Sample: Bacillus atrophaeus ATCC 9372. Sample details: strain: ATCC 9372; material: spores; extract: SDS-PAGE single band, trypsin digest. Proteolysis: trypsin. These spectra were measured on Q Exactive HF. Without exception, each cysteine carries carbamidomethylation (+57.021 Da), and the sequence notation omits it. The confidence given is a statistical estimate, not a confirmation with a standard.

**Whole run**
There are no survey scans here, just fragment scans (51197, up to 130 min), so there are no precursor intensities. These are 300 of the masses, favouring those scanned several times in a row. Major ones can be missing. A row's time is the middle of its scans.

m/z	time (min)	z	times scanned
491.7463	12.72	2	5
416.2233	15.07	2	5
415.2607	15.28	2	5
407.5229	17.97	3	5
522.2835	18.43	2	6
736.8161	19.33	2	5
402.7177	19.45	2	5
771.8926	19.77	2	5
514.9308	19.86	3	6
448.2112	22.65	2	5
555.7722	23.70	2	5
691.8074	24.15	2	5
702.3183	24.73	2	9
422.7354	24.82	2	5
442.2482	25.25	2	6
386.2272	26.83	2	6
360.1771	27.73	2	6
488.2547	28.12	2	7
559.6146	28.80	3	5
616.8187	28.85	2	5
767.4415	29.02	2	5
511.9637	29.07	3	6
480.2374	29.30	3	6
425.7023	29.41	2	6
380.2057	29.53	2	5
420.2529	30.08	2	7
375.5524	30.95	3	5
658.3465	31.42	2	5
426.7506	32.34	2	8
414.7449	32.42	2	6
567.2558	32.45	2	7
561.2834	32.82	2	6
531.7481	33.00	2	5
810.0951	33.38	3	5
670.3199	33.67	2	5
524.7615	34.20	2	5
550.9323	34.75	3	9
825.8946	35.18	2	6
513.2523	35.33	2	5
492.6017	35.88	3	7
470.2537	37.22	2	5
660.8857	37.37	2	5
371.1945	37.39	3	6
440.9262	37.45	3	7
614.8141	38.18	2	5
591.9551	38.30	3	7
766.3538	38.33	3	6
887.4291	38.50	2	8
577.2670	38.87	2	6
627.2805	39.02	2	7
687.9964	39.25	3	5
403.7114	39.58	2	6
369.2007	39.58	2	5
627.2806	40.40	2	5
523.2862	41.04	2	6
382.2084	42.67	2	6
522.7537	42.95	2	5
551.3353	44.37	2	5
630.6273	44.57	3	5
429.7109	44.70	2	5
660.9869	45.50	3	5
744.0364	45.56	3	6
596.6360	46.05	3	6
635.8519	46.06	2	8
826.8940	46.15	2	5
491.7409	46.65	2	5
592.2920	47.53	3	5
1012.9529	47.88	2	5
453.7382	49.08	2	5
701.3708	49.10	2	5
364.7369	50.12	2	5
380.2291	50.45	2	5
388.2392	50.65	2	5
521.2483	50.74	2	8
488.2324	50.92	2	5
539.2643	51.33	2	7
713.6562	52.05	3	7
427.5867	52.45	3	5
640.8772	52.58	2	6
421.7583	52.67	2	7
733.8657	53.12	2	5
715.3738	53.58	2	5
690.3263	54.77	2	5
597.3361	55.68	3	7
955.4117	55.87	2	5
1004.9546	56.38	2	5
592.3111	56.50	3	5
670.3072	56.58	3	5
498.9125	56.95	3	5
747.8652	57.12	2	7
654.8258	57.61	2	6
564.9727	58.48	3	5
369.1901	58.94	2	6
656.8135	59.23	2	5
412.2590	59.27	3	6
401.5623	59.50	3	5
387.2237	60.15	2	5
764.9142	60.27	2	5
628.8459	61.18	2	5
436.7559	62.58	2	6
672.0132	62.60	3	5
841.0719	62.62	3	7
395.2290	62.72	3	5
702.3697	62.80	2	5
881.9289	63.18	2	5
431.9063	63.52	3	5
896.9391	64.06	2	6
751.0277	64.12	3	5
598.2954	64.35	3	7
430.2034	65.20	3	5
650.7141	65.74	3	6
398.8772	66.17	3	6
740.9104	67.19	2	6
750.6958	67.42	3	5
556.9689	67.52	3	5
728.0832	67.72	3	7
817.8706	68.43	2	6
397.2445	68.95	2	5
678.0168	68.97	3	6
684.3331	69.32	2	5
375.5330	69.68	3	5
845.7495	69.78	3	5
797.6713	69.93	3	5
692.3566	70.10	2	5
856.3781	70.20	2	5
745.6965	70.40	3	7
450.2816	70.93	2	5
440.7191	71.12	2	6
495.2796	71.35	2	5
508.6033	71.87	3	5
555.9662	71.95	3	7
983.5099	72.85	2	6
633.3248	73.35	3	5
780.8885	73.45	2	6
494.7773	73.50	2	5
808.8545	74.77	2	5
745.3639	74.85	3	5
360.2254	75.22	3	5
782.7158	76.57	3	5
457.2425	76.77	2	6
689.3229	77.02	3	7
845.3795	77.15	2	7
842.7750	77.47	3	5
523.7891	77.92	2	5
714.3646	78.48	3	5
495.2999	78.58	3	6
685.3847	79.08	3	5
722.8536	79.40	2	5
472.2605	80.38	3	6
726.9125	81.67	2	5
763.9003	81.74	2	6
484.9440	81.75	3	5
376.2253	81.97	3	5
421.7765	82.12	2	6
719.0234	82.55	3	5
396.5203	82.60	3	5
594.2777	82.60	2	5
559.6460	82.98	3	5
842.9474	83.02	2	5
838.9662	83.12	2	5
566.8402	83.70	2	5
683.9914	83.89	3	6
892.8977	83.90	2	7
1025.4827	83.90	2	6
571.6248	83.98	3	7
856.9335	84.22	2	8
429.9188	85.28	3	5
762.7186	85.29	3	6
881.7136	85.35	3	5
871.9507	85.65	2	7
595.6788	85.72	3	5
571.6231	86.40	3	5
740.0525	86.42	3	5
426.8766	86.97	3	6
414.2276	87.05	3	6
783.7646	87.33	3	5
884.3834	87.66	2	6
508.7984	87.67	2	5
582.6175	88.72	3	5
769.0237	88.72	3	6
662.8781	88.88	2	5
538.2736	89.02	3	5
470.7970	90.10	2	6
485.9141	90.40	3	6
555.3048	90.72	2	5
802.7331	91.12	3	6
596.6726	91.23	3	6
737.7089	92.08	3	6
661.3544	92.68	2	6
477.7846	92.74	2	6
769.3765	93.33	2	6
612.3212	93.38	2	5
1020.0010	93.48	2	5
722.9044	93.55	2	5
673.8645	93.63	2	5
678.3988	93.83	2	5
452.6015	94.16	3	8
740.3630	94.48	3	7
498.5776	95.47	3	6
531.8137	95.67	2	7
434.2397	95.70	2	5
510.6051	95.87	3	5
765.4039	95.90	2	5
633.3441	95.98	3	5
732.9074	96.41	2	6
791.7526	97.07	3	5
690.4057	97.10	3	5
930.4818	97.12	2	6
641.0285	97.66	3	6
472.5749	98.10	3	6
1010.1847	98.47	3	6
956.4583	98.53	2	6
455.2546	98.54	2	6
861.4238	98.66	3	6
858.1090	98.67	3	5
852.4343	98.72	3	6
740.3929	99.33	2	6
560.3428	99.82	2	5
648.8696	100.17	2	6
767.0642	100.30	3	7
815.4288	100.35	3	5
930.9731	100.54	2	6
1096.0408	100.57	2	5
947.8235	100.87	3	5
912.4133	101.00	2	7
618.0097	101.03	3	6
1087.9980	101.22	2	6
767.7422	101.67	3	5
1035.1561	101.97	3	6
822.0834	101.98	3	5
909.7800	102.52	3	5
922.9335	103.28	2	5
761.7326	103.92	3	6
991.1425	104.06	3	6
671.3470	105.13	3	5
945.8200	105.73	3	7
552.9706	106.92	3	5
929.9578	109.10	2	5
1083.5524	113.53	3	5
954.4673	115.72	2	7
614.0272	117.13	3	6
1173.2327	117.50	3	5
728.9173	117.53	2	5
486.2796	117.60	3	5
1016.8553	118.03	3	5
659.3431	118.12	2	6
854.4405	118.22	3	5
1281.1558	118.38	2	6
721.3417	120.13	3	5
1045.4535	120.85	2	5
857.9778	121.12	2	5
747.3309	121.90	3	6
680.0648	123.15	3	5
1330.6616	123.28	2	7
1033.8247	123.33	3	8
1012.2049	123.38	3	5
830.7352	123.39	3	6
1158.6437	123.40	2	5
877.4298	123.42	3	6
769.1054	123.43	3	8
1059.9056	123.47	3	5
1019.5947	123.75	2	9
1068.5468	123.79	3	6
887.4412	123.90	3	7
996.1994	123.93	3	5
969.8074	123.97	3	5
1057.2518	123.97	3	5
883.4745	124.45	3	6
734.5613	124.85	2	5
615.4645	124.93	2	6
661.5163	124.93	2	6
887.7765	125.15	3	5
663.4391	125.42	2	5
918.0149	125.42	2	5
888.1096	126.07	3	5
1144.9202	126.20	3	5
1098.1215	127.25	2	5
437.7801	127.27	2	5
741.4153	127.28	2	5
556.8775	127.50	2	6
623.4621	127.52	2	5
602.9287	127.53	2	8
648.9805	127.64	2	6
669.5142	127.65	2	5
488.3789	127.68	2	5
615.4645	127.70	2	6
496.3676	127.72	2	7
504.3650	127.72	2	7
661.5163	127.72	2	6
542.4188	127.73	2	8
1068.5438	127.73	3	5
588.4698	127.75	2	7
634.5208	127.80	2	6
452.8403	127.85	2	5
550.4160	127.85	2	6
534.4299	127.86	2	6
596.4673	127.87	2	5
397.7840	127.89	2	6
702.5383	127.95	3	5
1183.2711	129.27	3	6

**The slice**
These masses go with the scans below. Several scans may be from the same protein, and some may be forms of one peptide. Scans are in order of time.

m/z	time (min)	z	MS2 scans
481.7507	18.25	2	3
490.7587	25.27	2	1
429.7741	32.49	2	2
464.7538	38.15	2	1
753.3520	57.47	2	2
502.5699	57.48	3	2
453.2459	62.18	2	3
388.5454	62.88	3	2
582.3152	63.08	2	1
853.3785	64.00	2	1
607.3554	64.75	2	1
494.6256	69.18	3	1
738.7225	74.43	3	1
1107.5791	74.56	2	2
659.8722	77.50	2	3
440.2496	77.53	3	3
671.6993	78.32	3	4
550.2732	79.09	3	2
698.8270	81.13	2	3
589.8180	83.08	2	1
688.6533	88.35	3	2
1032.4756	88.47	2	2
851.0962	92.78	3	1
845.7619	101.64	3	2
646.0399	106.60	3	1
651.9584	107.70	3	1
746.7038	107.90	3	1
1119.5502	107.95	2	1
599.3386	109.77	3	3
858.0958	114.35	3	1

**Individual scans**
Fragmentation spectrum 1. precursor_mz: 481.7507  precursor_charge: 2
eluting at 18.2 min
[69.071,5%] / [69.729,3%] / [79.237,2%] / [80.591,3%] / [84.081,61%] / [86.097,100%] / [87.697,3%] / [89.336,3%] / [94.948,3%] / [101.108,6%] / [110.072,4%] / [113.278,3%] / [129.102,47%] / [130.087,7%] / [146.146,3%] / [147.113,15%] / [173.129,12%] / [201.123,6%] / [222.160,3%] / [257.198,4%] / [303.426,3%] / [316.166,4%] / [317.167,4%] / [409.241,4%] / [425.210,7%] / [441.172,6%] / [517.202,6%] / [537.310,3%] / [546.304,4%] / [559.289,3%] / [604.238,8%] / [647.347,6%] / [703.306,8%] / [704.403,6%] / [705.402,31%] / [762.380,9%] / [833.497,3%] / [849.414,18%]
Sequence: ISDTHYVK
Posterior probability: 99%
From: Oligopeptide ABC transporter ATP-binding protein (BATR1942_03365, A0ABM5LUV5)
Identified fragments: 147.113: y1, 409.241: y3, 546.304: y4, 647.347: y5, 762.380: y6, 849.414: y7, 425.210: y7^2+, 201.123: b2, 129.102: y1-18, 130.087: y1-17, 173.129: a2, 441.172: int SDTH, 517.202: int DTHY, 84.081: imm K-17, 86.097: imm L/I, 101.108: imm K, 110.072: imm H

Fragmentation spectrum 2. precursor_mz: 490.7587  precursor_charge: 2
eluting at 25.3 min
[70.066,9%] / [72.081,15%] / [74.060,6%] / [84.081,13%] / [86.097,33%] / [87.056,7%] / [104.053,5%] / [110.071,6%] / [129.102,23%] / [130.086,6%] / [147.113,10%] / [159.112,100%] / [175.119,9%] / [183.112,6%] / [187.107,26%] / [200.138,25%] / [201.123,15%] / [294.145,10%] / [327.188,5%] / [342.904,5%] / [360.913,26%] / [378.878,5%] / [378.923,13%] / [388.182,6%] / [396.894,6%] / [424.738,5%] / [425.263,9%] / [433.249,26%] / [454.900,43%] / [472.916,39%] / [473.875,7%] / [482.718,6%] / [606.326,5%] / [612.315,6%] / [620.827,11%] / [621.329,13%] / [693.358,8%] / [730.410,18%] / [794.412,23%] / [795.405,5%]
Sequence: SVTSQAIM(ox)K
Posterior probability: 99%
From: Oligopeptide ABC transporter ATP-binding protein (BATR1942_03365, A0ABM5LUV5)
Identified fragments: 147.113: y1, 294.145: y2, 606.326: y5, 693.358: y6, 794.412: y7, 187.107: b2, 129.102: y1-18, 130.086: y1-17, 730.410: y7-64, 159.112: a2, 388.182: int TSQA, 72.081: imm V, 74.060: imm T, 84.081: imm K-17, 86.097: imm L/I, 104.053: imm M

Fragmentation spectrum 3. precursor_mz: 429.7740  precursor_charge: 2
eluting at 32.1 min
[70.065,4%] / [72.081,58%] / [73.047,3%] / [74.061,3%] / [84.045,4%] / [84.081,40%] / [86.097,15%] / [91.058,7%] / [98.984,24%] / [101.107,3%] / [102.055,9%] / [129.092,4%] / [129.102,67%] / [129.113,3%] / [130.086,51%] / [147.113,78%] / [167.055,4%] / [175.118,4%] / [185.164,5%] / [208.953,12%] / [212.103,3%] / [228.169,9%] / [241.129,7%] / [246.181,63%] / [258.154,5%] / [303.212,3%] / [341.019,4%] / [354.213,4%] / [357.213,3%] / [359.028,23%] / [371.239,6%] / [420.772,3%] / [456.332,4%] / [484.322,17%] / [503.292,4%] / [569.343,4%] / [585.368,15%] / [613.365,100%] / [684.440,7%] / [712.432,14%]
Sequence: TRLLEVK
Posterior probability: 99%
From: Oligopeptide ABC transporter ATP-binding protein (BATR1942_03365, A0ABM5LUV5)
Identified fragments: 147.113: y1, 246.181: y2, 258.154: b2, 371.239: b3, 484.322: b4, 613.365: b5, 712.432: b6, 129.102: y1-18, 130.086: y1-17, 228.169: y2-18, 357.213: y3-18, 241.129: b2-17, 354.213: b3-17, 74.061: a1, 585.368: a5, 684.440: a6, 420.772: p-18^2+, 72.081: imm V, 84.045: imm E-18, 84.081: imm K-17, 86.097: imm L/I, 101.107: imm K, 102.055: imm E, 129.113: imm R

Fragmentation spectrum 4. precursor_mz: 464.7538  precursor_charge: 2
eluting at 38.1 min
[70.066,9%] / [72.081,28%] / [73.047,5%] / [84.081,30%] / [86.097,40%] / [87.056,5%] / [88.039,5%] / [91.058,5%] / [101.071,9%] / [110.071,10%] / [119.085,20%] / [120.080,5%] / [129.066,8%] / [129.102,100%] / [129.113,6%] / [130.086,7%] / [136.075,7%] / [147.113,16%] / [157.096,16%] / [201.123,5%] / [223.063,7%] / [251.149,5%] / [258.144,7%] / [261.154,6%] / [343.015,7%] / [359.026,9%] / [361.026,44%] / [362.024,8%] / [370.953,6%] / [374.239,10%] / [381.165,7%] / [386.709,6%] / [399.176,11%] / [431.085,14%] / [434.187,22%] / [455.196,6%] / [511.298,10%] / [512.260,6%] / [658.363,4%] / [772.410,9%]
Sequence: GVNFHLNK
Posterior probability: 99%
From: Oligopeptide ABC transporter ATP-binding protein (BATR1942_03365, A0ABM5LUV5)
Identified fragments: 147.113: y1, 261.154: y2, 374.239: y3, 511.298: y4, 658.363: y5, 772.410: y6, 386.709: y6^2+, 157.096: b2, 130.086: y1-17, 129.102: a2, 251.149: int HL, 399.176: int NFH, 512.260: int NFHL, 72.081: imm V, 84.081: imm K-17, 86.097: imm L/I, 87.056: imm N, 110.071: imm H, 120.080: imm F

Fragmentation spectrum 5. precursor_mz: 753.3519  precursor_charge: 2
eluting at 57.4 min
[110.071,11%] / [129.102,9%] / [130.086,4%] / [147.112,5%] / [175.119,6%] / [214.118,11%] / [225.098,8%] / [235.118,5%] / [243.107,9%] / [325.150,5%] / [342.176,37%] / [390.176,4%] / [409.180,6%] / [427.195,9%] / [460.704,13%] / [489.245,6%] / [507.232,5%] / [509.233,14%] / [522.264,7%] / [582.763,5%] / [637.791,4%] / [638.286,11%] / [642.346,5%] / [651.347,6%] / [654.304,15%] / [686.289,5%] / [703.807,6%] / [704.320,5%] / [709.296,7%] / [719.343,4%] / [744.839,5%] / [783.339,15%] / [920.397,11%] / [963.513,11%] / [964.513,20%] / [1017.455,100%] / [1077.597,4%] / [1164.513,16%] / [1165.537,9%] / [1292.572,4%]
Sequence: VNQFPHEFSGGMR
Posterior probability: 99%
From: Oligopeptide ABC transporter ATP-binding protein (BATR1942_03365, A0ABM5LUV5)
Identified fragments: 175.119: y1, 507.232: y5, 654.304: y6, 783.339: y7, 920.397: y8, 460.704: y8^2+, 1017.455: y9, 509.233: y9^2+, 1164.513: y10, 582.763: y10^2+, 1292.572: y11, 703.807: y12^2+, 214.118: b2, 342.176: b3, 489.245: b4, 637.791: y11-18^2+, 638.286: y11-17^2+, 325.150: b3-17, 744.839: p-17^2+, 235.118: int PH, 243.107: int NQ, 390.176: int NQF, 110.071: imm H

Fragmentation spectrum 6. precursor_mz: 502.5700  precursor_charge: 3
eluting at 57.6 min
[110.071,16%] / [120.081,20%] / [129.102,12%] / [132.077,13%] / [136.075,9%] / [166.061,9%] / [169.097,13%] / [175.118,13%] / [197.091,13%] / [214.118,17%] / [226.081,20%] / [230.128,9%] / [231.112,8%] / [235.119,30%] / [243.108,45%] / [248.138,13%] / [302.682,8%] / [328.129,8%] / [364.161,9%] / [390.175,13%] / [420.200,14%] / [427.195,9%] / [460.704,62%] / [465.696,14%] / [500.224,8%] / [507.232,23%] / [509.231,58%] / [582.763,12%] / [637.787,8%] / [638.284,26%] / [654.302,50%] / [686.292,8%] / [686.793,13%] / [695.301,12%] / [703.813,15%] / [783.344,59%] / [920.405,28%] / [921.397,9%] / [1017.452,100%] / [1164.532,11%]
The same neutral mass as scan 5, at another charge and at about the same time. The peaks in common include that scan's y7, y8, y8^2+, y9, y9^2+, y10, y10^2+ and y12^2+.
Sequence: VNQFPHEFSGGMR
Posterior probability: 99%
From: Oligopeptide ABC transporter ATP-binding protein (BATR1942_03365, A0ABM5LUV5)
Identified fragments: 175.118: y1, 420.200: y4, 507.232: y5, 654.302: y6, 783.344: y7, 920.405: y8, 460.704: y8^2+, 1017.452: y9, 509.231: y9^2+, 1164.532: y10, 582.763: y10^2+, 703.813: y12^2+, 214.118: b2, 500.224: y9-18^2+, 637.787: y11-18^2+, 638.284: y11-17^2+, 695.301: y12-17^2+, 197.091: b2-17, 235.119: int PH, 243.108: int NQ, 364.161: int PHE, 390.175: int NQF, 110.071: imm H, 120.081: imm F

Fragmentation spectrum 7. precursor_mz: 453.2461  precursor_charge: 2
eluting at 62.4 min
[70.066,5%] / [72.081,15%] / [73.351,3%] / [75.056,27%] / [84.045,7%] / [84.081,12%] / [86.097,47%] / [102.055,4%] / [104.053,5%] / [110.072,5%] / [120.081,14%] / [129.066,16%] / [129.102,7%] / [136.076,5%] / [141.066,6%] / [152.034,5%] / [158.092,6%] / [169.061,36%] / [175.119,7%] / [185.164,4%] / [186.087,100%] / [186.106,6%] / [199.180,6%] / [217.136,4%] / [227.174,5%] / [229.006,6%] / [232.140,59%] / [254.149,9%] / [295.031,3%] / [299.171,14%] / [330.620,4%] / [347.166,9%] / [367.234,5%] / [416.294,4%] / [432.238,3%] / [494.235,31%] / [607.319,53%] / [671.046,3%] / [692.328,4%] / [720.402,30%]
Sequence: GQILFDGR
Posterior probability: 99%
From: Oligopeptide ABC transporter ATP-binding protein (BATR1942_03365, A0ABM5LUV5)
Identified fragments: 175.119: y1, 232.140: y2, 347.166: y3, 494.235: y4, 607.319: y5, 720.402: y6, 186.087: b2, 299.171: b3, 169.061: b2-17, 158.092: a2, 199.180: int IL-28, 227.174: int IL, 84.045: imm Q-17, 86.097: imm L/I, 120.081: imm F

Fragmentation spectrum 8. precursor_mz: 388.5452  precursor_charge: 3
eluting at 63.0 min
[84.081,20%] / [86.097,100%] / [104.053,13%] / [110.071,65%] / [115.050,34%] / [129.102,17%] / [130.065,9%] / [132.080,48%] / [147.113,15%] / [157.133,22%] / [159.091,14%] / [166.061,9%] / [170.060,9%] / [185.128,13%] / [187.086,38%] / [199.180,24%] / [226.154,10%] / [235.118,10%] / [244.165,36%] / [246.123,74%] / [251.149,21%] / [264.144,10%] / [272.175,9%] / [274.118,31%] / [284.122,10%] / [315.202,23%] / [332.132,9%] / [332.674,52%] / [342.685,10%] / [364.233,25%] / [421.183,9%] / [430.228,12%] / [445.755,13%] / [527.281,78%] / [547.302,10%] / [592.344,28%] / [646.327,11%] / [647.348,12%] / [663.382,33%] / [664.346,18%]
Sequence: SWLLHPDAPK
Posterior probability: 99%
From: Oligopeptide ABC transporter ATP-binding protein (BATR1942_03365, A0ABM5LUV5)
Identified fragments: 147.113: y1, 244.165: y2, 315.202: y3, 430.228: y4, 527.281: y5, 264.144: y5^2+, 664.346: y6, 332.674: y6^2+, 445.755: y8^2+, 274.118: b2, 129.102: y1-18, 226.154: y2-18, 646.327: y6-18, 246.123: a2, 235.118: int HP, 251.149: int LH, 284.122: int PDA, 364.233: int LLH, 421.183: int HPDA, 84.081: imm K-17, 86.097: imm L/I, 110.071: imm H, 159.091: imm W

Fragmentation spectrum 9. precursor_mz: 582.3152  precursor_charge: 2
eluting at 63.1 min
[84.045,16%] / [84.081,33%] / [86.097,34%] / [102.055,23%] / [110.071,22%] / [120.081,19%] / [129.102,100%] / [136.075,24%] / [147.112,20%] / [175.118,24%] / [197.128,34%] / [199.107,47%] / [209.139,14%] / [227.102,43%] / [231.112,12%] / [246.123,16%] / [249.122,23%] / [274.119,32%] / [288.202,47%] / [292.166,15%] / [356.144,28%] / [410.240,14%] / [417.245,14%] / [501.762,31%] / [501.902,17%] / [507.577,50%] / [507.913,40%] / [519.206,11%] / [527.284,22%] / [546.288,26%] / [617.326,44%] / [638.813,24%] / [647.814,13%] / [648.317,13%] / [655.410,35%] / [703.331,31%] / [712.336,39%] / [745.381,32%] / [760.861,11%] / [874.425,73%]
The same neutral mass as scan 8, in a different charge state and at about the same time. Recurring here: that scan's b2, y1 and y5.
Sequence: SWLLHPDAPK
Posterior probability: 90%
From: Oligopeptide ABC transporter ATP-binding protein (BATR1942_03365, A0ABM5LUV5)
Identified fragments: 147.112: y1, 527.284: y5, 274.119: b2, 129.102: y1-18, 246.123: a2, 84.081: imm K-17, 86.097: imm L/I, 110.071: imm H

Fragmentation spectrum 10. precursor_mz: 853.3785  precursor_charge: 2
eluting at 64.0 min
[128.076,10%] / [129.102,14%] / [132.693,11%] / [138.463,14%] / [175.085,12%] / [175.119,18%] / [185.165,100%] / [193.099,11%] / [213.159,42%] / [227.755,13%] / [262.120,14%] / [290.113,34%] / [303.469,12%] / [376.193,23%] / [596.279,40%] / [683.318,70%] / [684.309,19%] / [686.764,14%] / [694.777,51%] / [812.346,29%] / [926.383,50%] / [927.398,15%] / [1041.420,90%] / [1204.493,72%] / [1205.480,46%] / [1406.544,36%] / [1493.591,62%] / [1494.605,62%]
Sequence: not identified

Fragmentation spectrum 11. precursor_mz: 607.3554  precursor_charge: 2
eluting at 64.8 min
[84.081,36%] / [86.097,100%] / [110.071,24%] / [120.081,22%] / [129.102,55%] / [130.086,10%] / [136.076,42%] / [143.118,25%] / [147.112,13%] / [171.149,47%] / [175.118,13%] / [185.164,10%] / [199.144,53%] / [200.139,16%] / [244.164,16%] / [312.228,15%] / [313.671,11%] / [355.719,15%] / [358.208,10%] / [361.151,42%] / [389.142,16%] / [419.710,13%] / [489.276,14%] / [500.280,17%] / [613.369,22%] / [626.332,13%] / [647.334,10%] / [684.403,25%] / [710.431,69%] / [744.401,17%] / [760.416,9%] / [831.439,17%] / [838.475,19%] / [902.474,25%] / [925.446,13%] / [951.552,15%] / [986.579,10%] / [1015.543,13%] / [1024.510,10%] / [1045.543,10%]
Sequence: VVIAM(ox)ALAANPK
Posterior probability: 99%
From: Oligopeptide ABC transporter ATP-binding protein (BATR1942_03365, A0ABM5LUV5)
Identified fragments: 147.112: y1, 244.164: y2, 358.208: y3, 500.280: y5, 613.369: y6, 684.403: y7, 831.439: y8, 902.474: y9, 199.144: b2, 312.228: b3, 129.102: y1-18, 130.086: y1-17, 838.475: b9-18, 171.149: a2, 84.081: imm K-17, 86.097: imm L/I
Further peaks fit a co-eluting peptide: NLKDIVIVSPDHGGVTR, 3+, precursor 607.34. Ions: 175.118: y1, 489.276: y5, 626.332: y6, 925.446: y9, 1024.510: y10

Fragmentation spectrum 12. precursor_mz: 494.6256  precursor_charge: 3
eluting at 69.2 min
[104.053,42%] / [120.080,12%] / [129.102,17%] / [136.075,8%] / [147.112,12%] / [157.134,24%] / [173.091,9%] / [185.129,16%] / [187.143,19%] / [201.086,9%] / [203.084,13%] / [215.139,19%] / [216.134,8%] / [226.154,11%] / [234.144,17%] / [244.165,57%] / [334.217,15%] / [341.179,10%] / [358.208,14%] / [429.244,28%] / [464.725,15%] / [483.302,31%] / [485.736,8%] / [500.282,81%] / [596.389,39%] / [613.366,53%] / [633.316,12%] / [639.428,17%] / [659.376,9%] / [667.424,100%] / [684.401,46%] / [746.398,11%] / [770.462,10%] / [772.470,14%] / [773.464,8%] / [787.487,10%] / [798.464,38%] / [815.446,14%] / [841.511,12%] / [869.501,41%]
Against scan 11, this peptide measures about 268.16 Da heavier. The peaks in common include scan 11's y1, y2, y3, y5, y6 and y7.
Sequence: QRVVIAMALAANPK
Posterior probability: 99%
From: Oligopeptide ABC transporter ATP-binding protein (BATR1942_03365, A0ABM5LUV5)
Identified fragments: 147.112: y1, 244.165: y2, 358.208: y3, 429.244: y4, 500.282: y5, 613.366: y6, 684.401: y7, 815.446: y8, 483.302: b4, 596.389: b5, 667.424: b6, 334.217: b6^2+, 798.464: b7, 869.501: b8, 129.102: y1-18, 226.154: y2-18, 341.179: y3-17, 659.376: b13-18^2+, 639.428: a6, 841.511: a8, 157.134: int IA-28, 185.129: int IA, 203.084: int AM, 104.053: imm M

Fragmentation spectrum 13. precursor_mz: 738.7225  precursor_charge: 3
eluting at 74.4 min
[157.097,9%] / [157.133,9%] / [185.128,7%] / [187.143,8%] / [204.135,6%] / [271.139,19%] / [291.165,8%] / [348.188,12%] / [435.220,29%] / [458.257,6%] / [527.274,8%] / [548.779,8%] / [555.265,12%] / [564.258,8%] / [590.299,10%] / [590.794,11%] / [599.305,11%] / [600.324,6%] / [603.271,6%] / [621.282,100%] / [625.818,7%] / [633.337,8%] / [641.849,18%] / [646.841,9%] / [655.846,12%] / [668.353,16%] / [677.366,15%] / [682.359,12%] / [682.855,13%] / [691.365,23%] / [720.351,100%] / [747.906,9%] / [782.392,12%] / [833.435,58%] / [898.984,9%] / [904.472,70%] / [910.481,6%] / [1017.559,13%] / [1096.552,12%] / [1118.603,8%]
Sequence: GVNFHLNKGETLAIVGESGSGK
Posterior probability: 99%
From: Oligopeptide ABC transporter ATP-binding protein (BATR1942_03365, A0ABM5LUV5)
Identified fragments: 204.135: y2, 291.165: y3, 348.188: y4, 435.220: y5, 564.258: y6, 621.282: y7, 720.351: y8, 833.435: y9, 904.472: y10, 1017.559: y11, 1118.603: y12, 898.984: y18^2+, 157.097: b2, 271.139: b3, 555.265: b5, 668.353: b6, 782.392: b7, 910.481: b8, 1096.552: b10, 548.779: b10^2+, 599.305: b11^2+, 655.846: b12^2+, 691.365: b13^2+, 747.906: b14^2+, 603.271: y7-18, 590.299: b11-18^2+, 590.794: b11-17^2+, 646.841: b12-18^2+, 682.359: b13-18^2+, 682.855: b13-17^2+, 527.274: a5, 157.133: int LA-28, 185.128: int LA

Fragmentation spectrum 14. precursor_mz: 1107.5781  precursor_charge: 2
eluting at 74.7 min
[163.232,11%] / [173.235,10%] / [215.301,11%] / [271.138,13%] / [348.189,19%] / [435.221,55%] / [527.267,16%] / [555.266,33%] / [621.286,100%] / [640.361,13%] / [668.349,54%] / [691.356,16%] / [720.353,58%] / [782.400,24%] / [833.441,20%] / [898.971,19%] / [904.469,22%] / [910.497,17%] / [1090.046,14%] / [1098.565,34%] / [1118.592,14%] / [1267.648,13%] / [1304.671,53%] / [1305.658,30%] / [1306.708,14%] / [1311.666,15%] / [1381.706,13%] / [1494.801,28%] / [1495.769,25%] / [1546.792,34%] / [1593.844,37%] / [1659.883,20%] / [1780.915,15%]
The same neutral mass as scan 13, at another charge and at about the same time. The peaks in common include scan 13's y4, y5, y7, y8, y9, y10, y12 and y18^2+.
Sequence: GVNFHLNKGETLAIVGESGSGK
Posterior probability: 99%
From: Oligopeptide ABC transporter ATP-binding protein (BATR1942_03365, A0ABM5LUV5)
Identified fragments: 348.189: y4, 435.221: y5, 621.286: y7, 720.353: y8, 833.441: y9, 904.469: y10, 1118.592: y12, 1304.671: y14, 1546.792: y16, 1659.883: y17, 898.971: y18^2+, 271.138: b3, 555.266: b5, 668.349: b6, 782.400: b7, 910.497: b8, 1381.706: b13, 691.356: b13^2+, 1494.801: b14, 1593.844: b15, 527.267: a5, 1098.565: p-18^2+

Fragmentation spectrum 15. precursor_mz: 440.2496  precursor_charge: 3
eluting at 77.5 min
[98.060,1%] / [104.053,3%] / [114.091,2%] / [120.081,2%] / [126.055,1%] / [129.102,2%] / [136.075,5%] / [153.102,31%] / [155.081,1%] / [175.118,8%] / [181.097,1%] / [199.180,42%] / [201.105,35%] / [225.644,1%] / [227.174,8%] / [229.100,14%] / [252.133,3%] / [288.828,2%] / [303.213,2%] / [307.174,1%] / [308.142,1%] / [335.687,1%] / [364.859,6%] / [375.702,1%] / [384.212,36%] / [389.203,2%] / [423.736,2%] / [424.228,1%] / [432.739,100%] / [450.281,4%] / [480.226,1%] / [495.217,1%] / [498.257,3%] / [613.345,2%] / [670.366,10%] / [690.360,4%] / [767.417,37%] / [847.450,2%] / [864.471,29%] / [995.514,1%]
Sequence: LIPMPPGYFKR
Posterior probability: 99%
From: Oligopeptide ABC transporter ATP-binding protein (BATR1942_03365, A0ABM5LUV5)
Identified fragments: 175.118: y1, 303.213: y2, 450.281: y3, 225.644: y3^2+, 613.345: y4, 307.174: y4^2+, 670.366: y5, 335.687: y5^2+, 767.417: y6, 384.212: y6^2+, 864.471: y7, 432.739: y7^2+, 995.514: y8, 498.257: y8^2+, 364.859: y9^3+, 227.174: b2, 375.702: y6-17^2+, 847.450: y7-17, 424.228: y7-17^2+, 199.180: a2, 155.081: int PG, 201.105: int PM-28, 229.100: int PM, 252.133: int PPG, 480.226: int PMPPG, 690.360: int PPGYFK, 104.053: imm M, 120.081: imm F, 136.075: imm Y

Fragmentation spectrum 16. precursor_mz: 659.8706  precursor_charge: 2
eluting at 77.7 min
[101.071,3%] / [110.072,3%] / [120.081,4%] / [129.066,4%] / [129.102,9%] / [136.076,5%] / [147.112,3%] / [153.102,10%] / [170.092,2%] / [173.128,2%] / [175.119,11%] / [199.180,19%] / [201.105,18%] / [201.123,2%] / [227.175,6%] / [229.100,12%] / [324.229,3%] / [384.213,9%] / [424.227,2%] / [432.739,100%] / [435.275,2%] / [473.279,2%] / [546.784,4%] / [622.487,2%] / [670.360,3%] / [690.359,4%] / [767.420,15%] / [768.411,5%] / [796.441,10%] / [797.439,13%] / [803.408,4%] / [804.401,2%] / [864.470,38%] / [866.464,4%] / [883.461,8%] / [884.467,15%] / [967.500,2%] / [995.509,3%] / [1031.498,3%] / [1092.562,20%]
Same neutral mass as scan 15, in a different charge state and at about the same time. The peaks in common include that scan's b2, y1, y5, y6, y6^2+, y7, y7^2+ and y8.
Sequence: LIPMPPGYFKR
Posterior probability: 99%
From: Oligopeptide ABC transporter ATP-binding protein (BATR1942_03365, A0ABM5LUV5)
Identified fragments: 175.119: y1, 670.360: y5, 767.420: y6, 384.213: y6^2+, 864.470: y7, 432.739: y7^2+, 995.509: y8, 1092.562: y9, 546.784: y9^2+, 227.175: b2, 324.229: b3, 424.227: y7-17^2+, 199.180: a2, 201.105: int PM-28, 229.100: int PM, 690.359: int PPGYFK, 120.081: imm F, 136.076: imm Y

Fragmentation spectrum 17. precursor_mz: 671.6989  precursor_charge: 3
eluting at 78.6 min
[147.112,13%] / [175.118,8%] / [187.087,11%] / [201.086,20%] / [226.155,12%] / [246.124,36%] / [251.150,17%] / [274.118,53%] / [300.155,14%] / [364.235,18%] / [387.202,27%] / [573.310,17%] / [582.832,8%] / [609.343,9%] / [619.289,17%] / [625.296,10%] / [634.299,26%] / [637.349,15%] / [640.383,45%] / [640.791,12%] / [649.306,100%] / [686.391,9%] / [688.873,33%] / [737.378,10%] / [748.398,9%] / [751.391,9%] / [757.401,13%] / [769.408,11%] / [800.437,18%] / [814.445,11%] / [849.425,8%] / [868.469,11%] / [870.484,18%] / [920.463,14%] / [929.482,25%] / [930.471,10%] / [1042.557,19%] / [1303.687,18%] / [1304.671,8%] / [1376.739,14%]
Compared with scan 9, this peptide measures about 849.46 Da heavier. Recurring here: that scan's b2 and y1. Shifted by that mass: scan 9's y5 to 1376.739 (y13 here).
Sequence: SWLLHPDAPKVEPPEAVK
Posterior probability: 99%
From: Oligopeptide ABC transporter ATP-binding protein (BATR1942_03365, A0ABM5LUV5)
Identified fragments: 147.112: y1, 769.408: y7, 868.469: y8, 582.832: y11^2+, 1376.739: y13, 688.873: y13^2+, 757.401: y14^2+, 870.484: y16^2+, 274.118: b2, 387.202: b3, 637.349: b5, 849.425: b7, 920.463: b8, 573.310: b10^2+, 751.391: y7-18, 748.398: y14-18^2+, 246.124: a2, 201.086: int EA, 226.155: int PK, 251.150: int LH, 300.155: int EAV, 364.235: int LLH

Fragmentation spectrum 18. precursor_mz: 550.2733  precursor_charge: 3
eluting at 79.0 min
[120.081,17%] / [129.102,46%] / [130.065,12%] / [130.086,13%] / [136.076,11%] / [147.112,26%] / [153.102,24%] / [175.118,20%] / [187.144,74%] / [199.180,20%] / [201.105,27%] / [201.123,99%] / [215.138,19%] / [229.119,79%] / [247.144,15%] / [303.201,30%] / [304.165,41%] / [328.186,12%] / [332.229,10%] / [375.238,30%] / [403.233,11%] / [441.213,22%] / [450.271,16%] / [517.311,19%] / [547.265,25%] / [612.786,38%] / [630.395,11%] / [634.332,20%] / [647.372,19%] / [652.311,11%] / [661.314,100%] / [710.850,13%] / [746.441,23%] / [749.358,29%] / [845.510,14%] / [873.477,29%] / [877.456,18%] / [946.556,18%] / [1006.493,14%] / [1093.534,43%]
Sequence: DLVPMSEKDMQSIR
Posterior probability: 99%
From: Oligopeptide ABC transporter ATP-binding protein (BATR1942_03365, A0ABM5LUV5)
Identified fragments: 175.118: y1, 375.238: y3, 634.332: y5, 749.358: y6, 877.456: y7, 1006.493: y8, 1093.534: y9, 547.265: y9^2+, 612.786: y10^2+, 661.314: y11^2+, 441.213: y11^3+, 710.850: y12^2+, 229.119: b2, 328.186: b3, 652.311: y11-18^2+, 201.123: a2
Further peaks fit a co-eluting peptide: TLADNWTVVTVDGKK, 3+, precursor 549.63. Ions: 147.112: y1, 215.138: b2, 332.229: y3, 647.372: y6, 746.441: y7, 845.510: y8, 946.556: y9

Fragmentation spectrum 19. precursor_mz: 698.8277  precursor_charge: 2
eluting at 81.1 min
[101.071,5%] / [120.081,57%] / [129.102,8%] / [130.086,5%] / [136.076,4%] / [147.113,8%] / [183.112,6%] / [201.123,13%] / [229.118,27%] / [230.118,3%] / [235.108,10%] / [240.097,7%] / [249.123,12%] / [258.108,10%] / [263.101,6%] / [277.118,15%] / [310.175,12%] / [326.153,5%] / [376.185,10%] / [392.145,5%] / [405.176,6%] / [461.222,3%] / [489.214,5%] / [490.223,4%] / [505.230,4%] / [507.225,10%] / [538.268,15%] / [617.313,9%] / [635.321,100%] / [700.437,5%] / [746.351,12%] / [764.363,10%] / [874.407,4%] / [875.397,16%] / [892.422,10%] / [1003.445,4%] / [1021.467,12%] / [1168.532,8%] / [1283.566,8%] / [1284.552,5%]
Sequence: IDFEQEPPMYK
Posterior probability: 99%
From: Oligopeptide ABC transporter ATP-binding protein (BATR1942_03365, A0ABM5LUV5)
Identified fragments: 147.113: y1, 310.175: y2, 538.268: y4, 635.321: y5, 764.363: y6, 892.422: y7, 1021.467: y8, 1168.532: y9, 1283.566: y10, 229.118: b2, 376.185: b3, 505.230: b4, 129.102: y1-18, 130.086: y1-17, 746.351: y6-18, 874.407: y7-18, 875.397: y7-17, 1003.445: y8-18, 201.123: a2, 235.108: int DF-28, 240.097: int EQ-18, 249.123: int FE-28, 258.108: int EQ, 263.101: int DF, 277.118: int FE, 326.153: int PPM, 392.145: int DFE, 405.176: int FEQ, 489.214: int PPMY, 101.071: imm Q, 120.081: imm F, 136.076: imm Y

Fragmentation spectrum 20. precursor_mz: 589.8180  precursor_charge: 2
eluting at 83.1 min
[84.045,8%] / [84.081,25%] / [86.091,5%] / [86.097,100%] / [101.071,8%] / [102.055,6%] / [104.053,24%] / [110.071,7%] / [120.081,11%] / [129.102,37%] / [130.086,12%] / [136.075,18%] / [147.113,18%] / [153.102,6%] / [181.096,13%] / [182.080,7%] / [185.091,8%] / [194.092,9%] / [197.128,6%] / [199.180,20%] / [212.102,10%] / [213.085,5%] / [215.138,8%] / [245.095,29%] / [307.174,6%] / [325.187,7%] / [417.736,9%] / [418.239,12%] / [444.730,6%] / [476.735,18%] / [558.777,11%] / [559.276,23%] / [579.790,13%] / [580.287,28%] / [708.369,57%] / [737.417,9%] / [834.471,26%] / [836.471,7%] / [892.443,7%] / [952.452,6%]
Sequence: LIPM(ox)PPGYFK
Posterior probability: 90%
From: Oligopeptide ABC transporter ATP-binding protein (BATR1942_03365, A0ABM5LUV5)
Identified fragments: 147.113: y1, 708.369: y6, 952.452: y8, 476.735: y8^2+, 129.102: y1-18, 130.086: y1-17, 199.180: a2, 245.095: int PM(ox), 84.081: imm K-17, 86.097: imm L/I, 104.053: imm M, 120.081: imm F, 136.075: imm Y

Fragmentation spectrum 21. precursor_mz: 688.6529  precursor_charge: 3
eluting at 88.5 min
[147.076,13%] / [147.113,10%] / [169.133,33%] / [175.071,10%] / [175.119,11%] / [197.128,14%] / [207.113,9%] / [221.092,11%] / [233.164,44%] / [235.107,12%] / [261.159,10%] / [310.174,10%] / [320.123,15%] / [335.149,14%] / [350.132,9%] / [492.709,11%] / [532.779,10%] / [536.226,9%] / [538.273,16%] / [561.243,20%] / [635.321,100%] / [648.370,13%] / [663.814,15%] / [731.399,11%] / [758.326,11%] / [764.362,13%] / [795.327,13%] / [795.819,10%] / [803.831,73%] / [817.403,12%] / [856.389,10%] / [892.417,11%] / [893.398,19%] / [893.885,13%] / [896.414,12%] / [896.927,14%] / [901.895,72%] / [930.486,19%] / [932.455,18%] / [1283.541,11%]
Against scan 19, the neutral mass is about 667.30 Da heavier. Shared peaks include that scan's y1, y2, y4, y5, y6, y7 and y10. Moved by the same mass: scan 19's b2 to 896.414 (b8 here).
Sequence: SSYAMKIDFEQEPPMYK
Posterior probability: 99%
From: Oligopeptide ABC transporter ATP-binding protein (BATR1942_03365, A0ABM5LUV5)
Identified fragments: 147.113: y1, 310.174: y2, 538.273: y4, 635.321: y5, 764.362: y6, 892.417: y7, 1283.541: y10, 175.071: b2, 896.414: b8, 320.123: b3-18, 147.076: a2

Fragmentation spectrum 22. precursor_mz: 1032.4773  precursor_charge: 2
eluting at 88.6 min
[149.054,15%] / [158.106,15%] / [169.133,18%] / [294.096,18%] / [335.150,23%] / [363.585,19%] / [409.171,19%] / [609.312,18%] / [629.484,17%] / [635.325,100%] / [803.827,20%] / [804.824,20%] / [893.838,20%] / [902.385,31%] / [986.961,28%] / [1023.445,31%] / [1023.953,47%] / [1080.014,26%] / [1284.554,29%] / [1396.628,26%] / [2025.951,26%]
Sequence: SSYAMKIDFEQEPPMYK
Posterior probability: 60%
From: Oligopeptide ABC transporter ATP-binding protein (BATR1942_03365, A0ABM5LUV5), if the peptide is right
Identified fragments: 635.325: y5, 1396.628: y11, 409.171: b4, 1023.953: p-17^2+

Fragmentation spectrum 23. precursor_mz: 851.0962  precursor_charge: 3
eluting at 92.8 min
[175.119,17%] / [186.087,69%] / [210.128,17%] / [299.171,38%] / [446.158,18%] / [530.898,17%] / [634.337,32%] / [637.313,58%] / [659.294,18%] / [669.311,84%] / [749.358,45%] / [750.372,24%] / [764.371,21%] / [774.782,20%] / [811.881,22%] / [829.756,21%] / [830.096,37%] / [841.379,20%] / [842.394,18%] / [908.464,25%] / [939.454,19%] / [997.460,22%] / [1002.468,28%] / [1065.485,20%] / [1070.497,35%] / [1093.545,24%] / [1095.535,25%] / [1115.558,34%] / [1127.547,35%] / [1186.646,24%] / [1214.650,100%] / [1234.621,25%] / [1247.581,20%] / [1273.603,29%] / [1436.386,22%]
Against scan 18, the neutral mass is about 902.47 Da heavier. The peaks in common include scan 18's y1, y5 and y6.
Sequence: GQILFDGRDLVPM(ox)SEKDMQSIR
Posterior probability: 90%
From: Oligopeptide ABC transporter ATP-binding protein (BATR1942_03365, A0ABM5LUV5)
Identified fragments: 175.119: y1, 634.337: y5, 749.358: y6, 669.311: y11^2+, 939.454: y16^2+, 186.087: b2, 299.171: b3, 1214.650: b11, 637.313: y11-64^2+, 829.756: p-64^3+, 830.096: p-64^3+ M+1

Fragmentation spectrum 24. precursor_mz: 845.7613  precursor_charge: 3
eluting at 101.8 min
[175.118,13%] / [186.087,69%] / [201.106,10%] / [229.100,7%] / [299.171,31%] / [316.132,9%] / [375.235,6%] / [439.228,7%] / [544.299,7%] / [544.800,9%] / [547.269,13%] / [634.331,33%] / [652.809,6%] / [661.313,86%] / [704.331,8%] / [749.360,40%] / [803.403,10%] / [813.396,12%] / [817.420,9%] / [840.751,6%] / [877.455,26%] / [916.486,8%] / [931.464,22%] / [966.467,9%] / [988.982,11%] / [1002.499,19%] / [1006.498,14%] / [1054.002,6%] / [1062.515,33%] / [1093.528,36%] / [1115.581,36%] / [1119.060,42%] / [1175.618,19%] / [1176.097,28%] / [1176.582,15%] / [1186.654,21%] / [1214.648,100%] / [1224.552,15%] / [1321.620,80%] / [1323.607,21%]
Relative to scan 23, this peptide measures about 16.00 Da lighter. Shared peaks include that scan's b2, b3, b11, y1, y5 and y6. Moved by the same mass, divided by the ion's charge: that scan's y11^2+ to 661.313, y16^2+ to 931.464.
Sequence: GQILFDGRDLVPMSEKDMQSIR
Posterior probability: 99%
From: Oligopeptide ABC transporter ATP-binding protein (BATR1942_03365, A0ABM5LUV5)
Identified fragments: 175.118: y1, 375.235: y3, 634.331: y5, 749.360: y6, 877.455: y7, 439.228: y7^2+, 1006.498: y8, 1093.528: y9, 547.269: y9^2+, 1321.620: y11, 661.313: y11^2+, 931.464: y16^2+, 988.982: y17^2+, 1062.515: y18^2+, 1119.060: y19^2+, 186.087: b2, 299.171: b3, 1002.499: b9, 1115.581: b10, 1214.648: b11, 1054.002: y18-17^2+, 1186.654: a11, 201.106: int PM-28, 229.100: int PM, 316.132: int PMS

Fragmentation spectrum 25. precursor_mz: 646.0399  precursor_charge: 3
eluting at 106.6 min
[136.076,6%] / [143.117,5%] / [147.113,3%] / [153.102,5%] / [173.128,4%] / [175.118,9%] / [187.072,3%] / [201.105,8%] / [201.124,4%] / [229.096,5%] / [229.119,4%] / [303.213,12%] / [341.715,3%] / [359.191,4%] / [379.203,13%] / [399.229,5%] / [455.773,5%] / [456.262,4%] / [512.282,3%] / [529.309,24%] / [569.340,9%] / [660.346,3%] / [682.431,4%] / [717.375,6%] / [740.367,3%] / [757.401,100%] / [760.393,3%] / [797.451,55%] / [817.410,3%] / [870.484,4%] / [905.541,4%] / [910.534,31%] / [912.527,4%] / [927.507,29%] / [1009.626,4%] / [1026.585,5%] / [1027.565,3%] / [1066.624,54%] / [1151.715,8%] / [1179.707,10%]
Sequence: RAVELLDLVGIPMPEKR
Posterior probability: 99%
From: Oligopeptide ABC transporter ATP-binding protein (BATR1942_03365, A0ABM5LUV5)
Identified fragments: 175.118: y1, 303.213: y2, 529.309: y4, 660.346: y5, 757.401: y6, 379.203: y6^2+, 870.484: y7, 927.507: y8, 569.340: b5, 341.715: b6^2+, 797.451: b7, 399.229: b7^2+, 910.534: b8, 455.773: b8^2+, 1066.624: b10, 1179.707: b11, 512.282: y4-17, 1151.715: a11, 201.124: int VE-28, 229.119: int VE

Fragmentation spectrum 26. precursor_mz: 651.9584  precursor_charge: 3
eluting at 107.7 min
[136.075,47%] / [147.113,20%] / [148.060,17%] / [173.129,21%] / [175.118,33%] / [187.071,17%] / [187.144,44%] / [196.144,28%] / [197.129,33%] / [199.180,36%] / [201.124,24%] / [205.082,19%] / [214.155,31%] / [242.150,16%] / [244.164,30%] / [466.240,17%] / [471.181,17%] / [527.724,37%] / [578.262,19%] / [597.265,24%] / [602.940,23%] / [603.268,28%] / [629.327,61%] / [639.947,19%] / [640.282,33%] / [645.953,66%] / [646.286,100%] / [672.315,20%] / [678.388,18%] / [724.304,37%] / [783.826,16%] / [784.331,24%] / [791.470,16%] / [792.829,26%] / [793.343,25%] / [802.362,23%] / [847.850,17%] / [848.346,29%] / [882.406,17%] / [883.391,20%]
Sequence: QLQHTYEIPVLMEEGE with a calcium ion in place of two protons (+37.947 Da) (unlocalised)
Posterior probability: 40%
From: Oligopeptide ABC transporter ATP-binding protein (BATR1942_03365, A0ABM5LUV5), if the peptide is right
Identified fragments: 148.060: y1, 205.082: y2, 792.829: y13^2+, 242.150: b2, 187.071: y2-18, 783.826: y13-18^2+, 847.850: y14-18^2+, 848.346: y14-17^2+, 882.406: b7-18, 883.391: b7-17, 802.362: b13-17^2+, 214.155: a2, 645.953: p-18^3+, 646.286: p-17^3+, 197.129: int PV, 136.075: imm Y, 784.331: y13-18^2+ M+1

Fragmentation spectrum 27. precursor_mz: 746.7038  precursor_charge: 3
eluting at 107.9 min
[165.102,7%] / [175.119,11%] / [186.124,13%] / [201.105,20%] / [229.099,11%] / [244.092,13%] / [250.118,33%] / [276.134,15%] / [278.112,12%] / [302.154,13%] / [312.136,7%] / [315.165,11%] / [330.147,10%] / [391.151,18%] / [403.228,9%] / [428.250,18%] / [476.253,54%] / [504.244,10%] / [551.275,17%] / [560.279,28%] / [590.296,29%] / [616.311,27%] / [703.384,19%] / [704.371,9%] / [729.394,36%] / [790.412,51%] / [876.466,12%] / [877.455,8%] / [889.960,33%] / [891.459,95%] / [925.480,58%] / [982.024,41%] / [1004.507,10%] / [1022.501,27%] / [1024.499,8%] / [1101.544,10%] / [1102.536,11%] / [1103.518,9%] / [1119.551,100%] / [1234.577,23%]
Sequence: GKEIGMIFQDPMTSLNPTMK
Posterior probability: 99%
From: Oligopeptide ABC transporter ATP-binding protein (BATR1942_03365, A0ABM5LUV5)
Identified fragments: 476.253: y4, 590.296: y5, 703.384: y6, 790.412: y7, 891.459: y8, 1022.501: y9, 1234.577: y11, 186.124: b2, 315.165: b3, 428.250: b4, 616.311: b6, 729.394: b7, 876.466: b8, 1119.551: b10, 560.279: b10^2+, 1101.544: b10-18, 551.275: b10-18^2+, 201.105: int PM-28, 229.099: int PM, 244.092: int QD, 276.134: int FQ, 302.154: int IGM, 312.136: int PMT-18, 330.147: int PMT, 504.244: int IFQD

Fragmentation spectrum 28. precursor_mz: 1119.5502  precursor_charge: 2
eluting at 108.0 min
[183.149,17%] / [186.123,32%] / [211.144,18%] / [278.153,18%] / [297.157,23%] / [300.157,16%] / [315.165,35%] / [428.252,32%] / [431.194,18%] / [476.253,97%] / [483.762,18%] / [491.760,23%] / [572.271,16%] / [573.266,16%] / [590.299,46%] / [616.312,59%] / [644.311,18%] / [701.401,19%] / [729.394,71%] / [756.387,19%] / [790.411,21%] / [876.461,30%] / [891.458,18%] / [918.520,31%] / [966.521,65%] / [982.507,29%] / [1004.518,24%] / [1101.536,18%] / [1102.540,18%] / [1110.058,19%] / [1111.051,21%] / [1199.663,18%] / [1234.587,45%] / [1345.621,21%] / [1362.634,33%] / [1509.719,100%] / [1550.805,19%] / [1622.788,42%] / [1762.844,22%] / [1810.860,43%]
Same neutral mass as scan 27, in a different charge state and at about the same time. Shared peaks include that scan's b6, b7, b8, y4, y5, y7, y8 and y11.
Sequence: GKEIGMIFQDPMTSLNPTMK
Posterior probability: 98%
From: Oligopeptide ABC transporter ATP-binding protein (BATR1942_03365, A0ABM5LUV5)
Identified fragments: 278.153: y2, 476.253: y4, 590.299: y5, 790.411: y7, 891.458: y8, 1234.587: y11, 1362.634: y12, 1509.719: y13, 1622.788: y14, 1810.860: y16, 186.123: b2, 315.165: b3, 428.252: b4, 616.312: b6, 729.394: b7, 876.461: b8, 1004.518: b9, 1762.844: b16, 573.266: y5-17, 1345.621: y12-17, 297.157: b3-18, 1101.536: b10-18, 701.401: a7, 300.157: int EIG, 431.194: int EIGM, 644.311: int PMTSLN, 1102.540: b10-18 M+1

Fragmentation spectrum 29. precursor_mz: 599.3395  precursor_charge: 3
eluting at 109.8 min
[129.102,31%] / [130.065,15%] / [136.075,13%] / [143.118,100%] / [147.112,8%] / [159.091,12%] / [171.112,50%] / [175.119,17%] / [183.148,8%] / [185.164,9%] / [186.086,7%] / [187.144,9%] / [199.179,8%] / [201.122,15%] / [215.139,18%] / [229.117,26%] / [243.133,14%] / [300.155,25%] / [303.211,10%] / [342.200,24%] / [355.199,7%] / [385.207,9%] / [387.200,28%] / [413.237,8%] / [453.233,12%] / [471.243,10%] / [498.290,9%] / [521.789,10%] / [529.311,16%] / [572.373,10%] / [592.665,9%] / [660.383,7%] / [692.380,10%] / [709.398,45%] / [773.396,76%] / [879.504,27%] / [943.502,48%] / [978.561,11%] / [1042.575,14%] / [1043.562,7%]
Compared with scan 25, the neutral mass is about 140.10 Da lighter. Recurring here: that scan's y1, y2 and y4.
Sequence: AVELLDLVGIPM(ox)PEKR
Posterior probability: 99%
From: Oligopeptide ABC transporter ATP-binding protein (BATR1942_03365, A0ABM5LUV5)
Identified fragments: 175.119: y1, 303.211: y2, 529.311: y4, 773.396: y6, 387.200: y6^2+, 943.502: y8, 1042.575: y9, 521.789: y9^2+, 692.380: y12^2+, 171.112: b2, 300.155: b3, 413.237: b4, 709.398: y6-64, 355.199: y6-64^2+, 879.504: y8-64, 660.383: y12-64^2+, 143.118: a2, 201.122: int VE-28, 215.139: int EL-28, 229.117: int VE, 243.133: int EL, 342.200: int VEL, 385.207: int DLVG, 471.243: int ELLD

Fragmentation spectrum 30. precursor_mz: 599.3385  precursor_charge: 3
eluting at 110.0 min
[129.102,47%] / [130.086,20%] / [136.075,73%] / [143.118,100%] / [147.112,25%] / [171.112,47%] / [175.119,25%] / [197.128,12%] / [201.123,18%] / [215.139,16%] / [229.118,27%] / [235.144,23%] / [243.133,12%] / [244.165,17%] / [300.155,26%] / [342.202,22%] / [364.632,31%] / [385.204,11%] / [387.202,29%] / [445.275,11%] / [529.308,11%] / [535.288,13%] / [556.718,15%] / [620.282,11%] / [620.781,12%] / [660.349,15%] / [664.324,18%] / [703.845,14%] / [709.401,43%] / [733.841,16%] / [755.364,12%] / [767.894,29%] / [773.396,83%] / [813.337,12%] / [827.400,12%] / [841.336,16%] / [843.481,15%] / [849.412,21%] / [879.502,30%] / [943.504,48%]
The same precursor as scan 29 and at about the same time. Shared peaks include that scan's b2, b3, y1, y4, y6, y6^2+ and y8.
Sequence: AVELLDLVGIPM(ox)PEKR
Posterior probability: 90%
From: Oligopeptide ABC transporter ATP-binding protein (BATR1942_03365, A0ABM5LUV5)
Identified fragments: 175.119: y1, 529.308: y4, 773.396: y6, 387.202: y6^2+, 943.504: y8, 171.112: b2, 300.155: b3, 709.401: y6-64, 879.502: y8-64, 143.118: a2, 342.202: int VEL, 385.204: int DLVG

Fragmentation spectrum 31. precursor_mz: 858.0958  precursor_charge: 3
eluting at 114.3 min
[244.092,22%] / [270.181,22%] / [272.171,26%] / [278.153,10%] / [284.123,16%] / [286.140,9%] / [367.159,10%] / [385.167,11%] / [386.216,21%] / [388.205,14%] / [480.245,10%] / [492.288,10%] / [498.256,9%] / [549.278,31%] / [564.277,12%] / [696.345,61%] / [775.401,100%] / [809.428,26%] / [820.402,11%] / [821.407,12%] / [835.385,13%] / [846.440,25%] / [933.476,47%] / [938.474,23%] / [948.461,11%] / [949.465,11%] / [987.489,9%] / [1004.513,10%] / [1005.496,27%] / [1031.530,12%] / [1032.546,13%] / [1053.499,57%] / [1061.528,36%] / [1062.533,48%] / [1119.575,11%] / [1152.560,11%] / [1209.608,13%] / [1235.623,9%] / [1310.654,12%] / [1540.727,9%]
Sequence: VAVMYAGQIVETGTVDEIFYNPR
Posterior probability: 99%
From: Oligopeptide ABC transporter ATP-binding protein (BATR1942_03365, A0ABM5LUV5)
Identified fragments: 272.171: y2, 386.216: y3, 549.278: y4, 696.345: y5, 809.428: y6, 938.474: y7, 1053.499: y8, 1152.560: y9, 1540.727: y13, 270.181: b3, 820.402: b8, 933.476: b9, 1032.546: b10

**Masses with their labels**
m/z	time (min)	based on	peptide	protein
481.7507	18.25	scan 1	ISDTHYVK	Oligopeptide ABC transporter ATP-binding protein (A0ABM5LUV5)
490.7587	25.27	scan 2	SVTSQAIM(ox)K	Oligopeptide ABC transporter ATP-binding protein (A0ABM5LUV5)
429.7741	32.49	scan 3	TRLLEVK	Oligopeptide ABC transporter ATP-binding protein (A0ABM5LUV5)
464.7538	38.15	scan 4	GVNFHLNK	Oligopeptide ABC transporter ATP-binding protein (A0ABM5LUV5)
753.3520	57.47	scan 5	VNQFPHEFSGGMR	Oligopeptide ABC transporter ATP-binding protein (A0ABM5LUV5)
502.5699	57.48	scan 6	VNQFPHEFSGGMR	Oligopeptide ABC transporter ATP-binding protein (A0ABM5LUV5)
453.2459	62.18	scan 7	GQILFDGR	Oligopeptide ABC transporter ATP-binding protein (A0ABM5LUV5)
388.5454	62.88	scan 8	SWLLHPDAPK	Oligopeptide ABC transporter ATP-binding protein (A0ABM5LUV5)
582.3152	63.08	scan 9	SWLLHPDAPK	Oligopeptide ABC transporter ATP-binding protein (A0ABM5LUV5)
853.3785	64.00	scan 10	unlabelled	-
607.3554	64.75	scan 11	VVIAM(ox)ALAANPK	Oligopeptide ABC transporter ATP-binding protein (A0ABM5LUV5)
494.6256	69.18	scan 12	QRVVIAMALAANPK	Oligopeptide ABC transporter ATP-binding protein (A0ABM5LUV5)
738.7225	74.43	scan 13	GVNFHLNKGETLAIVGESGSGK	Oligopeptide ABC transporter ATP-binding protein (A0ABM5LUV5)
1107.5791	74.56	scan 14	GVNFHLNKGETLAIVGESGSGK	Oligopeptide ABC transporter ATP-binding protein (A0ABM5LUV5)
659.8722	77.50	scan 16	LIPMPPGYFKR	Oligopeptide ABC transporter ATP-binding protein (A0ABM5LUV5)
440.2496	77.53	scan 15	LIPMPPGYFKR	Oligopeptide ABC transporter ATP-binding protein (A0ABM5LUV5)
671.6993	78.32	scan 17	SWLLHPDAPKVEPPEAVK	Oligopeptide ABC transporter ATP-binding protein (A0ABM5LUV5)
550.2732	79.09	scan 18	DLVPMSEKDMQSIR	Oligopeptide ABC transporter ATP-binding protein (A0ABM5LUV5)
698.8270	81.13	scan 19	IDFEQEPPMYK	Oligopeptide ABC transporter ATP-binding protein (A0ABM5LUV5)
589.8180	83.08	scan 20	LIPM(ox)PPGYFK	Oligopeptide ABC transporter ATP-binding protein (A0ABM5LUV5)
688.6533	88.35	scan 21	SSYAMKIDFEQEPPMYK	Oligopeptide ABC transporter ATP-binding protein (A0ABM5LUV5)
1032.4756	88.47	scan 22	SSYAMKIDFEQEPPMYK (uncertain)	Oligopeptide ABC transporter ATP-binding protein (A0ABM5LUV5), if the peptide is right
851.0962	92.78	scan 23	GQILFDGRDLVPM(ox)SEKDMQSIR	Oligopeptide ABC transporter ATP-binding protein (A0ABM5LUV5)
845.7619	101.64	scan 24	GQILFDGRDLVPMSEKDMQSIR	Oligopeptide ABC transporter ATP-binding protein (A0ABM5LUV5)
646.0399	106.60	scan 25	RAVELLDLVGIPMPEKR	Oligopeptide ABC transporter ATP-binding protein (A0ABM5LUV5)
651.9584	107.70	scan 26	QLQHTYEIPVLMEEGE with a calcium ion in place of two protons (+37.947 Da) (unlocalised) (only a guess)	Oligopeptide ABC transporter ATP-binding protein (A0ABM5LUV5), if the peptide is right
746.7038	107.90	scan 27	GKEIGMIFQDPMTSLNPTMK	Oligopeptide ABC transporter ATP-binding protein (A0ABM5LUV5)
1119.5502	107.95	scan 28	GKEIGMIFQDPMTSLNPTMK	Oligopeptide ABC transporter ATP-binding protein (A0ABM5LUV5)
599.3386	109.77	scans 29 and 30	AVELLDLVGIPM(ox)PEKR	Oligopeptide ABC transporter ATP-binding protein (A0ABM5LUV5)
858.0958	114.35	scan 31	VAVMYAGQIVETGTVDEIFYNPR	Oligopeptide ABC transporter ATP-binding protein (A0ABM5LUV5)

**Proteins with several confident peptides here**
- Scans 1, 2, 3, 4, 5, 6, 7, 8, 9, 11, 12, 13, 14, 15, 16, 17, 18, 19, 20, 21, 23, 24, 25, 27, 28, 29, 30 and 31: 21 peptides of Oligopeptide ABC transporter ATP-binding protein (BATR1942_03365, A0ABM5LUV5). These scans cover residues 2-8, 26-109, 132-175, 226-248 and 293-335 of its 355 residues. Scans 22 and 26 may belong here too.